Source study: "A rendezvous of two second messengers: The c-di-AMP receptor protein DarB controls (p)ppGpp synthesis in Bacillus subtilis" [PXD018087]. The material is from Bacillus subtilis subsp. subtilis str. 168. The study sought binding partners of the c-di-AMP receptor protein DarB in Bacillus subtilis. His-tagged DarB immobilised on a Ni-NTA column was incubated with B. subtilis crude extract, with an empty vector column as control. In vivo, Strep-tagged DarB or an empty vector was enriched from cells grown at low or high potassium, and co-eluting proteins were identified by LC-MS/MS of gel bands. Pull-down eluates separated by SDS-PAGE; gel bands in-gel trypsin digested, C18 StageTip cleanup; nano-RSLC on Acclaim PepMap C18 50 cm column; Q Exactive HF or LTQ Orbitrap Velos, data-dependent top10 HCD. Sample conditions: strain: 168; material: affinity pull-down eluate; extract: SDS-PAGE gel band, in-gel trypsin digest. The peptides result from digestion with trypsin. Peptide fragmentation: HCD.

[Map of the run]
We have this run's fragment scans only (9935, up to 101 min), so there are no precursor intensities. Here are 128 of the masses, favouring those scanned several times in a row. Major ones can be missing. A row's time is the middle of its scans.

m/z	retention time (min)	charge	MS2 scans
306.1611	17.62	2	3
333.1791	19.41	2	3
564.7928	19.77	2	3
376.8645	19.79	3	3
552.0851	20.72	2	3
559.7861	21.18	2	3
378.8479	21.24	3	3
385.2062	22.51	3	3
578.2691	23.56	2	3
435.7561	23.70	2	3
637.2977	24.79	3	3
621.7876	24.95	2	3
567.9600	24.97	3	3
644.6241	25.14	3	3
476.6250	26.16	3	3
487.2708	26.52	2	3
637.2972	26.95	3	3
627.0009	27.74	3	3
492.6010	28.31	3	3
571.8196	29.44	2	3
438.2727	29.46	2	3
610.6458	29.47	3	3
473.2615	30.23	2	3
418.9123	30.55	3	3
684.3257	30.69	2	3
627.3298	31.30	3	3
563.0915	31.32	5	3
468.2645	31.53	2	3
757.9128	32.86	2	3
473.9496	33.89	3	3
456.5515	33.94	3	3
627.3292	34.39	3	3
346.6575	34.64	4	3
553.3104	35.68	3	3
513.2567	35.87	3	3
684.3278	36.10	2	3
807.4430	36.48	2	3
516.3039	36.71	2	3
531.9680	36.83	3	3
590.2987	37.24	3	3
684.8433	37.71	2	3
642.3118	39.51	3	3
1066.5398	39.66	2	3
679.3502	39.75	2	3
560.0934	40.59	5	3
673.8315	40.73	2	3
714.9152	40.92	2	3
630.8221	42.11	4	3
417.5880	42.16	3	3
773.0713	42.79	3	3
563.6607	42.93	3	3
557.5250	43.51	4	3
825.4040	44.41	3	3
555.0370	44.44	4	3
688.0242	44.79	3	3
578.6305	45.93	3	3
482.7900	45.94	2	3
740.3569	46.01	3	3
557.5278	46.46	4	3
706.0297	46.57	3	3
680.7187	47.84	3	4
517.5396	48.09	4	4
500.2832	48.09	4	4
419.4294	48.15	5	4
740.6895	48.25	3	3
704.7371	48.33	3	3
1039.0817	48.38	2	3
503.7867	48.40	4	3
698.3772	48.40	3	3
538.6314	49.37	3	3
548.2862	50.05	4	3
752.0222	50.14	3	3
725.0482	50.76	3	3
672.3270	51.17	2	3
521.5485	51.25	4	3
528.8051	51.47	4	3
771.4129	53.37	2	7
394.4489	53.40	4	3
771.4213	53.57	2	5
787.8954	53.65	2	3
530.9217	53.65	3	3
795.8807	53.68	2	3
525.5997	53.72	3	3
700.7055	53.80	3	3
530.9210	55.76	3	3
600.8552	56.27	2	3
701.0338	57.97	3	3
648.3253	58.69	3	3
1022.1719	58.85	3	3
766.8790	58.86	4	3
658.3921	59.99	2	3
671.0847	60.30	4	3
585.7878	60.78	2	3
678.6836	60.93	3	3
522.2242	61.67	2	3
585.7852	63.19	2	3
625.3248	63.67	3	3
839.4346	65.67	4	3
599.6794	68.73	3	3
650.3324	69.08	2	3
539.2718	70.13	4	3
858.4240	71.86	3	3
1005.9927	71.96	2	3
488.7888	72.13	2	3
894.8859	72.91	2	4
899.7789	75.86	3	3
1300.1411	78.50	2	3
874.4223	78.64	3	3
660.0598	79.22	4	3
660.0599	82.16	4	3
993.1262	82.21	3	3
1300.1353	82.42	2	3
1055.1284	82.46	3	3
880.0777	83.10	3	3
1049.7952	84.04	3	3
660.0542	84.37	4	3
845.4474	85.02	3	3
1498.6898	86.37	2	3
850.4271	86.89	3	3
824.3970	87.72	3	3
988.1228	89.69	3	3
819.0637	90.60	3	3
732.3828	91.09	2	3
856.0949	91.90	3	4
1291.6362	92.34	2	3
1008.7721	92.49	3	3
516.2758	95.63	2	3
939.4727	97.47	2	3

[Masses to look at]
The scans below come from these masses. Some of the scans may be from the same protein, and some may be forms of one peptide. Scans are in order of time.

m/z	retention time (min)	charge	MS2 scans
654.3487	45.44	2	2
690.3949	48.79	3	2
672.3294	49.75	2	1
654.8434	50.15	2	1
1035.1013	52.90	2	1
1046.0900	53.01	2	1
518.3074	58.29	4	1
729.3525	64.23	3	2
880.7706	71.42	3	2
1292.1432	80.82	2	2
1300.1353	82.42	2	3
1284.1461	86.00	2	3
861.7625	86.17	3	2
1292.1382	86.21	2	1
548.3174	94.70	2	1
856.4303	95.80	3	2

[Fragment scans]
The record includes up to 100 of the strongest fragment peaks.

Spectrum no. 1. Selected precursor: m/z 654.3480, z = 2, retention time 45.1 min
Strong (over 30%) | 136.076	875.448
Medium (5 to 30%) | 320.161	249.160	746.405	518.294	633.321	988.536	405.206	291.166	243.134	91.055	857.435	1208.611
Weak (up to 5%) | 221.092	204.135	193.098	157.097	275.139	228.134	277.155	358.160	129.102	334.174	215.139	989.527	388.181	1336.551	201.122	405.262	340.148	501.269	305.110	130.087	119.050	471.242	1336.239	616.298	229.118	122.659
Assignment: VGYIELDLNSGK
Est. probability: 99%
Source protein: Beta-lactamase (A0A1U7PGS7)
Fragment matches:
* 129.102 = a2
* 130.087 = y1-NH3
* 136.076 = imm. Y
* 157.097 = b2
* 193.098 = int(GY-CO)
* 201.122 = int(LD-CO)
* 204.135 = y2
* 215.139 = int(IE-CO)
* 221.092 = int(GY)
* 228.134 = int(LN)
* 229.118 = int(LD)
* 243.134 = int(IE)
* 249.160 = int(YI-CO)
* 277.155 = int(YI)
* 291.166 = y3
* 320.161 = b3
* 334.174 = int(GYI)
* 340.148 = int(ELD-H2O)
* 358.160 = int(ELD)
* 388.181 = y4-NH3
* 405.206 = y4
* 501.269 = y5-NH3
* 518.294 = y5
* 616.298 = y6-NH3
* 633.321 = y6
* 746.405 = y7
* 857.435 = y8-H2O
* 875.448 = y8
* 988.536 = y9
* 1208.611 = y11

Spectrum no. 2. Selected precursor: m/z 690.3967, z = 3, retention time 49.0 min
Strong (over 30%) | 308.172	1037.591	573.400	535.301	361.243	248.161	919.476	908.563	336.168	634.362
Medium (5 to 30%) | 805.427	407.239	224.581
Assignment: VAHVQIGNNLEHALLVLTK
Est. probability: 90%
Source protein: a variant or close relative of Cyclic di-AMP receptor B (darB, O31698)
Fragment matches:
* 248.161 = y2
* 308.172 = b3
* 361.243 = y3
* 407.239 = b4
* 535.301 = b5
* 573.400 = y5

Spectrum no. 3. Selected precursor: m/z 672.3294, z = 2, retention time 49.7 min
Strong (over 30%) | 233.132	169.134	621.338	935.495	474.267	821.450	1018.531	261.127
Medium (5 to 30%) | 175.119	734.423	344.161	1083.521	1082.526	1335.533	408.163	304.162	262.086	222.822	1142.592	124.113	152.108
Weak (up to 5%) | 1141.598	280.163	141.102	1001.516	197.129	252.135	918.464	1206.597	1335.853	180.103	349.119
Assignment: no confident match

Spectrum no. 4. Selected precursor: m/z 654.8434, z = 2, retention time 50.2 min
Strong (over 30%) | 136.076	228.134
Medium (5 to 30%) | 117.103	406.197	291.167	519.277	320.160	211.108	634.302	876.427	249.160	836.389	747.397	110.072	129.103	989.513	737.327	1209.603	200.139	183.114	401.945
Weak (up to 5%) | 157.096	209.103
Against scan 1, the neutral mass is about 0.99 Da heavier. Recurring here: scan 1's b2, b3 and y3. Shifted by that mass: that scan's y4 to 406.197, y5 to 519.277, y6 to 634.302, y7 to 747.397, y8 to 876.427.
Assignment: VGYIELDLN[Deamidated]SGK
Est. probability: 99%
Source protein: Beta-lactamase (A0A1U7PGS7)
Fragment matches:
* 129.103 = a2
* 136.076 = imm. Y
* 157.096 = b2
* 291.167 = y3
* 320.160 = b3
* 406.197 = y4
* 519.277 = y5
* 634.302 = y6
* 747.397 = y7
* 876.427 = y8
* 989.513 = y9
* 1209.603 = y11

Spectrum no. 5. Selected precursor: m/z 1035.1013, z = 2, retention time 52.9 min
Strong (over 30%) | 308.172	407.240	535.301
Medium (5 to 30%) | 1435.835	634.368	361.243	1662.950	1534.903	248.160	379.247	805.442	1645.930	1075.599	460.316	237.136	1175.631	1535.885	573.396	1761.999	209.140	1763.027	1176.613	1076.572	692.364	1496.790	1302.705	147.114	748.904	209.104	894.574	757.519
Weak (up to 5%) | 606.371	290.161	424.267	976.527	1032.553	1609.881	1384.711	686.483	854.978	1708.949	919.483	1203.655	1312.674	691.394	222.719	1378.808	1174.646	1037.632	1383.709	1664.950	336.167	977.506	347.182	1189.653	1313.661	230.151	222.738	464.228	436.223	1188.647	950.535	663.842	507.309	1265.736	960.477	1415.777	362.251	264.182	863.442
Same neutral mass as scan 2, in a different charge state, but 4 min later. The peaks in common include scan 2's b3, b4, b5, y2, y3 and y5.
Assignment: VAHVQIGNNLEHALLVLTK
Est. probability: 99%
Source protein: a variant or close relative of Cyclic di-AMP receptor B (darB, O31698)
Fragment matches:
* 147.114 = y1
* 209.104 = int(AH)
* 209.140 = int(HV-CO)
* 230.151 = y2-H2O
* 237.136 = int(HV)
* 248.160 = y2
* 290.161 = b3-H2O
* 308.172 = b3
* 361.243 = y3
* 379.247 = a4
* 407.240 = b4
* 460.316 = y4
* 535.301 = b5
* 573.396 = y5
* 686.483 = y6
* 692.364 = b13²⁺
* 748.904 = b14²⁺
* 757.519 = y7
* 805.442 = b15²⁺
* 854.978 = b16²⁺
* 894.574 = y8
* 1175.631 = b11
* 1312.674 = b12
* 1383.709 = b13
* 1384.711 = b13+i
* 1496.790 = b14
* 1534.903 = y14
* 1609.881 = b15
* 1645.930 = y15-NH3
* 1662.950 = y15
* 1708.949 = b16
* 1761.999 = y16

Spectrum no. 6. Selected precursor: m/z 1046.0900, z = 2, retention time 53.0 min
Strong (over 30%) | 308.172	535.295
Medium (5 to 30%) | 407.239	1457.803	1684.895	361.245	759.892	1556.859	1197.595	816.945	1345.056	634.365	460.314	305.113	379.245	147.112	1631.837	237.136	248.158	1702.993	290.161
Against scan 5, the neutral mass is about 21.98 Da heavier. Recurring here: that scan's b3, b4, b5, y1, y2, y3 and y4. Shifted by that mass, divided by the ion's charge: that scan's b11 to 1197.595, b14²⁺ to 759.892, b15 to 1631.837, y14 to 1556.859.
Assignment: VAHVQIGNNLEHALLVLTK and a sodium ion in place of a proton (+21.982 Da), position not fixed by the fragments
Est. probability: 90%
Source protein: a variant or close relative of Cyclic di-AMP receptor B (darB, O31698)
Fragment matches:
* 147.112 = y1
* 248.158 = y2
* 290.161 = b3-H2O
* 308.172 = b3
* 361.245 = y3
* 379.245 = a4
* 407.239 = b4
* 460.314 = y4
* 535.295 = b5
* 759.892 = b14²⁺
* 1197.595 = b11
* 1556.859 = y14
* 1631.837 = b15

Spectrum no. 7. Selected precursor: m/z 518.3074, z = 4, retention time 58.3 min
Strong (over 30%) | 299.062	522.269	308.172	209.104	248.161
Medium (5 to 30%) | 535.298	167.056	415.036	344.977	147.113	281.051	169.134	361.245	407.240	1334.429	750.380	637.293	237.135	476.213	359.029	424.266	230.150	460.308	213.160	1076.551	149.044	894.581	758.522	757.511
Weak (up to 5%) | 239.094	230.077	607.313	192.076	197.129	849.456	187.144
Assignment: VAHVQIGNNLEHALLVLTK at M+1
Est. probability: 95%
Source protein: a variant or close relative of Cyclic di-AMP receptor B (darB, O31698)
Fragment matches:
* 147.113 = y1
* 230.150 = y2-H2O
* 248.161 = y2
* 308.172 = b3
* 361.245 = y3
* 407.240 = b4
* 460.308 = y4
* 535.298 = b5
* 757.511 = y7
* 894.581 = y8

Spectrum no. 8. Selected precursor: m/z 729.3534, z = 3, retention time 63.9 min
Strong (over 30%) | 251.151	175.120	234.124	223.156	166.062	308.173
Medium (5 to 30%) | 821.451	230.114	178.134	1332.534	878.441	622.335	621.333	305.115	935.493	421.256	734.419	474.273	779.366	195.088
Assignment: unidentified

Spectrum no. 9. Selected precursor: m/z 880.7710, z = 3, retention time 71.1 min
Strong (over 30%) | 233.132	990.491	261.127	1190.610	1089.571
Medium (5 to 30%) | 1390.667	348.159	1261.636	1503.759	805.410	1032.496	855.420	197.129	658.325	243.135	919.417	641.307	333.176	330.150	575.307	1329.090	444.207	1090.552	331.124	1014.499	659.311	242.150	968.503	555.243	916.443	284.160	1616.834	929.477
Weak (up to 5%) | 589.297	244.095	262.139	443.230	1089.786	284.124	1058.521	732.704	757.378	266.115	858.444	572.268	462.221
Assignment: M[Oxidation]ISLQSDQLLE[Carbamidomethyl]ATVGQFMIEADK
Est. probability: 40%
Runners-up: M[Oxidation]ISLQSDQLLEATVGQFM[Carbamidomethyl]IEADK 25%; other 35%
Same sequence; the site is what is uncertain.
Source protein: Cyclic di-AMP receptor B (darB, O31698), if the peptide is right
Fragment matches (best match):
* 197.129 = b2-CH4SO
* 233.132 = a2
* 242.150 = int(LQ)
* 243.135 = int(IE)
* 244.095 = int(DQ)
* 261.127 = b2
* 262.139 = y2
* 284.160 = b3-CH4SO
* 330.150 = b3-H2O
* 331.124 = int(QSD)
* 333.176 = y3
* 348.159 = b3
* 443.230 = b4-H2O
* 444.207 = y4-H2O
* 462.221 = y4
* 572.268 = b5-NH3
* 575.307 = y5
* 589.297 = b5
* 658.325 = b6-H2O
* 659.311 = b6-NH3
* 855.420 = b8-CH4SO
* 919.417 = b8
* 968.503 = b9-CH4SO
* 1014.499 = b9-H2O
* 1032.496 = b9
* 1090.552 = y19²⁺
* 1190.610 = y21²⁺
* 1503.759 = b13

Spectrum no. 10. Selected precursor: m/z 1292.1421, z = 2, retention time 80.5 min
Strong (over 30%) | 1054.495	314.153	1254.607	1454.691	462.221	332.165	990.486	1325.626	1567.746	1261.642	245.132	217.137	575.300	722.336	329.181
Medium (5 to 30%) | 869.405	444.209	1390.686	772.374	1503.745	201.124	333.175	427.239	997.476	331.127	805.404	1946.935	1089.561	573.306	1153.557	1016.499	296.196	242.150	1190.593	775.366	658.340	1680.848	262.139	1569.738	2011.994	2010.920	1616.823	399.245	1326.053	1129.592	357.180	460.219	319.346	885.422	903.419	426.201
Assignment: MISLQSDQLLEATVGQFM[Oxidation]IEADK
Est. probability: 99%
Source protein: Cyclic di-AMP receptor B (darB, O31698)
Fragment matches:
* 201.124 = int(IS)
* 217.137 = a2
* 242.150 = int(LQ)
* 245.132 = b2
* 262.139 = y2
* 314.153 = b3-H2O
* 329.181 = int(SLQ)
* 331.127 = int(QSD)
* 332.165 = b3
* 333.175 = y3
* 427.239 = b4-H2O
* 444.209 = y4-H2O
* 462.221 = y4
* 573.306 = b5
* 575.300 = y5
* 658.340 = y6-CH4SO
* 722.336 = y6
* 775.366 = b7
* 805.404 = y7-CH4SO
* 869.405 = y7
* 885.422 = b8-H2O
* 903.419 = b8
* 990.486 = y9-CH4SO
* 997.476 = y8
* 1016.499 = b9
* 1054.495 = y9
* 1089.561 = y10-CH4SO
* 1129.592 = b10
* 1153.557 = y10
* 1254.607 = y11
* 1261.642 = y12-CH4SO
* 1325.626 = y12
* 1390.686 = y13-CH4SO
* 1454.691 = y13
* 1567.746 = y14
* 1680.848 = y15

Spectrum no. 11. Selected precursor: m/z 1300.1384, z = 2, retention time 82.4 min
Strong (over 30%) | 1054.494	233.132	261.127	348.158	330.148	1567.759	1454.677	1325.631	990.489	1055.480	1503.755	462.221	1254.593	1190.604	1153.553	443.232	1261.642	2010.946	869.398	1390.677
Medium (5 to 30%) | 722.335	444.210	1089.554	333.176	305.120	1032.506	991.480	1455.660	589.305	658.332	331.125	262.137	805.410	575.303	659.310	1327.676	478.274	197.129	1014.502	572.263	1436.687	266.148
Against scan 10, the neutral mass is about 15.99 Da heavier. The peaks in common include scan 10's y6, y7, y9, y10, y11, y12, y13 and y14. Shifted by that mass: scan 10's b2 to 261.127, b3 to 348.158, b5 to 589.305, b9 to 1032.506.
Assignment: M[Oxidation]ISLQSDQLLEATVGQFM[Oxidation]IEADK
Est. probability: 99%
Source protein: Cyclic di-AMP receptor B (darB, O31698)
Fragment matches:
* 197.129 = b2-CH4SO
* 233.132 = a2
* 261.127 = b2
* 262.137 = y2
* 330.148 = b3-H2O
* 331.125 = int(QSD)
* 333.176 = y3
* 348.158 = b3
* 443.232 = b4-H2O
* 444.210 = y4-H2O
* 462.221 = y4
* 575.303 = y5
* 589.305 = b5
* 658.332 = b6-H2O
* 659.310 = b6-NH3
* 722.335 = y6
* 805.410 = y7-CH4SO
* 869.398 = y7
* 990.489 = y9-CH4SO
* 1014.502 = b9-H2O
* 1032.506 = b9
* 1054.494 = y9
* 1089.554 = y10-CH4SO
* 1153.553 = y10
* 1190.604 = y11-CH4SO
* 1254.593 = y11
* 1261.642 = y12-CH4SO
* 1325.631 = y12
* 1327.676 = b12-H2O
* 1390.677 = y13-CH4SO
* 1436.687 = y13-H2O
* 1454.677 = y13
* 1567.759 = y14
* 2010.946 = y18

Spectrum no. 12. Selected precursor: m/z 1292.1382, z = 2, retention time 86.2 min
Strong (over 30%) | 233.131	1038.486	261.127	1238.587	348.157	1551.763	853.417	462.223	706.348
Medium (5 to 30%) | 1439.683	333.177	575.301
Same precursor as scan 10, but 6 min later. A modification may sit on another residue here, which would move the fragments between the two sites. Recurring here: scan 10's y3, y4 and y5.
Assignment: M[Oxidation]ISLQSDQLLEATVGQFMIEADK
Est. probability: 90%
Source protein: Cyclic di-AMP receptor B (darB, O31698)
Fragment matches:
* 233.131 = a2
* 261.127 = b2
* 333.177 = y3
* 348.157 = b3
* 462.223 = y4
* 575.301 = y5
* 706.348 = y6
* 853.417 = y7
* 1038.486 = y9
* 1238.587 = y11
* 1551.763 = y14

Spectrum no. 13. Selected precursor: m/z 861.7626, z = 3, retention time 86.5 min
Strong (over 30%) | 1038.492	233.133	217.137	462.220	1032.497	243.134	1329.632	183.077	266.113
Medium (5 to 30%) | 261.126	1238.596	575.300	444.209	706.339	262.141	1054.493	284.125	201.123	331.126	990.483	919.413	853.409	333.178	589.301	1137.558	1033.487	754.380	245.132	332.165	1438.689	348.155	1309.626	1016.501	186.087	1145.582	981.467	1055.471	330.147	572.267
The same neutral mass as scan 10, in a different charge state, but 6 min later. A modification may sit on another residue here, which would move the fragments between the two sites. Recurring here: that scan's y2, y3, y4 and y5.
Assignment: M[Oxidation]ISLQSDQLLEATVGQFMIEADK
Est. probability: 99%
Source protein: Cyclic di-AMP receptor B (darB, O31698)
Fragment matches:
* 186.087 = int(GQ)
* 201.123 = int(IS)
* 217.137 = int(MI-CO)
* 233.133 = a2
* 243.134 = int(LE)
* 245.132 = int(MI)
* 261.126 = b2
* 262.141 = y2
* 330.147 = b3-H2O
* 331.126 = int(QSD)
* 333.178 = y3
* 348.155 = b3
* 444.209 = y4-H2O
* 462.220 = y4
* 572.267 = b5-NH3
* 575.300 = y5
* 589.301 = b5
* 706.339 = y6
* 853.409 = y7
* 919.413 = b8
* 981.467 = y8
* 1032.497 = b9
* 1038.492 = y9
* 1137.558 = y10
* 1145.582 = b10
* 1238.596 = y11
* 1309.626 = y12
* 1438.689 = y13

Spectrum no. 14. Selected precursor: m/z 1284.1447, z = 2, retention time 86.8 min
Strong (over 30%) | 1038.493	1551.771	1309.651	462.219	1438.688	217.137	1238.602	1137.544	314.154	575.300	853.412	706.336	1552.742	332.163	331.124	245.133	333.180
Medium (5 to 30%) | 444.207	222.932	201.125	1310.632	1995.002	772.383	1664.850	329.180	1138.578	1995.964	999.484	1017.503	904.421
Against scan 12, the neutral mass is about 15.99 Da lighter. Shared peaks include that scan's y3, y4, y5, y6, y7, y9, y11 and y14. Moved by the same mass: that scan's b2 to 245.133, b3 to 332.163.
Assignment: MISLQSDQLLEATVGQFMIEADK
Est. probability: 99%
Source protein: Cyclic di-AMP receptor B (darB, O31698)
Fragment matches:
* 201.125 = int(IS)
* 217.137 = a2
* 245.133 = b2
* 314.154 = b3-H2O
* 329.180 = int(SLQ)
* 331.124 = int(QSD)
* 332.163 = b3
* 333.180 = y3
* 444.207 = y4-H2O
* 462.219 = y4
* 575.300 = y5
* 706.336 = y6
* 853.412 = y7
* 999.484 = b9-NH3
* 1038.493 = y9
* 1137.544 = y10
* 1238.602 = y11
* 1309.651 = y12
* 1438.688 = y13
* 1551.771 = y14
* 1664.850 = y15
* 1995.002 = y18

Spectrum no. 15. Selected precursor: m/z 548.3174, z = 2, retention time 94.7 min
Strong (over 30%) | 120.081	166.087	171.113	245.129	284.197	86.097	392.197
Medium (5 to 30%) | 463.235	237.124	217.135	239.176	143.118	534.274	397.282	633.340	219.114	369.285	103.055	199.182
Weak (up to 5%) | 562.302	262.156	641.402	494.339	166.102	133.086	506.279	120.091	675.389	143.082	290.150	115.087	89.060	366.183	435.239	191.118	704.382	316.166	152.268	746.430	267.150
Assignment: VALIPFFAAF
Est. probability: 99%
Source protein: Beta-lactamase (A0A1U7PGS7)
Fragment matches:
* 86.097 = imm. L/I
* 115.087 = int(AA-CO)
* 120.081 = imm. F
* 143.082 = int(AA)
* 143.118 = a2
* 166.087 = y1
* 171.113 = b2
* 217.135 = int(PF-CO)
* 219.114 = y2-H2O
* 237.124 = y2
* 245.129 = int(PF)
* 284.197 = b3
* 290.150 = y3-H2O
* 366.183 = int(FFA)
* 369.285 = a4
* 392.197 = int(PFF)
* 397.282 = b4
* 463.235 = int(PFFA)
* 494.339 = b5
* 534.274 = int(PFFAA)
* 641.402 = b6

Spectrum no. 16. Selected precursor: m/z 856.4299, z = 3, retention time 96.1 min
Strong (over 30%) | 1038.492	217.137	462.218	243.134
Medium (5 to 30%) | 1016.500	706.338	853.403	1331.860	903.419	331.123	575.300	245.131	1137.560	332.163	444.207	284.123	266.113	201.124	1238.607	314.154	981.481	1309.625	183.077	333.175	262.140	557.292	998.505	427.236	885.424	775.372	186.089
Same neutral mass as scan 14, at another charge, but 9 min later. The peaks in common include that scan's y4, y5, y6, y7, y9, y10, y11 and y12.
Assignment: MISLQSDQLLEATVGQFMIEADK
Est. probability: 99%
Source protein: Cyclic di-AMP receptor B (darB, O31698)
Fragment matches:
* 201.124 = int(IS)
* 217.137 = a2
* 243.134 = int(LE)
* 245.131 = b2
* 262.140 = y2
* 314.154 = b3-H2O
* 331.123 = int(QSD)
* 332.163 = b3
* 333.175 = y3
* 427.236 = b4-H2O
* 444.207 = y4-H2O
* 462.218 = y4
* 557.292 = y5-H2O
* 575.300 = y5
* 706.338 = y6
* 775.372 = b7
* 853.403 = y7
* 885.424 = b8-H2O
* 903.419 = b8
* 981.481 = y8
* 998.505 = b9-H2O
* 1016.500 = b9
* 1038.492 = y9
* 1137.560 = y10
* 1238.607 = y11
* 1309.625 = y12

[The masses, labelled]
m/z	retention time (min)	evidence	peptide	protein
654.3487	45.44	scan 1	VGYIELDLNSGK	Beta-lactamase (A0A1U7PGS7)
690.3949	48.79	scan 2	VAHVQIGNNLEHALLVLTK	a variant or close relative of darB
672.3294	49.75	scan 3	unassigned	-
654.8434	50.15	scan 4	VGYIELDLN[Deamidated]SGK	Beta-lactamase (A0A1U7PGS7)
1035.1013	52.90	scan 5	VAHVQIGNNLEHALLVLTK	a variant or close relative of darB
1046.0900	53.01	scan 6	VAHVQIGNNLEHALLVLTK plus a sodium ion in place of a proton (+21.982 Da), site not determined	a variant or close relative of darB
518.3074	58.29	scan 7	VAHVQIGNNLEHALLVLTK at M+1	a variant or close relative of darB
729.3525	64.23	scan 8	unassigned	-
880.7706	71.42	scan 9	M[Oxidation]ISLQSDQLLE[Carbamidomethyl]ATVGQFMIEADK (only a guess)	darB, if the peptide is right
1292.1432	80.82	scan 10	MISLQSDQLLEATVGQFM[Oxidation]IEADK	darB
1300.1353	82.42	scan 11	M[Oxidation]ISLQSDQLLEATVGQFM[Oxidation]IEADK	darB
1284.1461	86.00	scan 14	MISLQSDQLLEATVGQFMIEADK	darB
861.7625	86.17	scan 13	M[Oxidation]ISLQSDQLLEATVGQFMIEADK	darB
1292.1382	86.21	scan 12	M[Oxidation]ISLQSDQLLEATVGQFMIEADK	darB
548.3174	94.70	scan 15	VALIPFFAAF	Beta-lactamase (A0A1U7PGS7)
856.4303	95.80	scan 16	MISLQSDQLLEATVGQFMIEADK	darB

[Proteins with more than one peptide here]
- Scans 1, 4 and 15: 2 peptides of Beta-lactamase (A0A1U7PGS7). These scans cover residues 8-17 and 42-53 of its 286 residues.
- Scans 2, 5, 6, 7, 10, 11, 12, 13, 14 and 16: 2 peptides of Cyclic di-AMP receptor B (darB, O31698) or of its close relatives. Scan 9 may belong here too.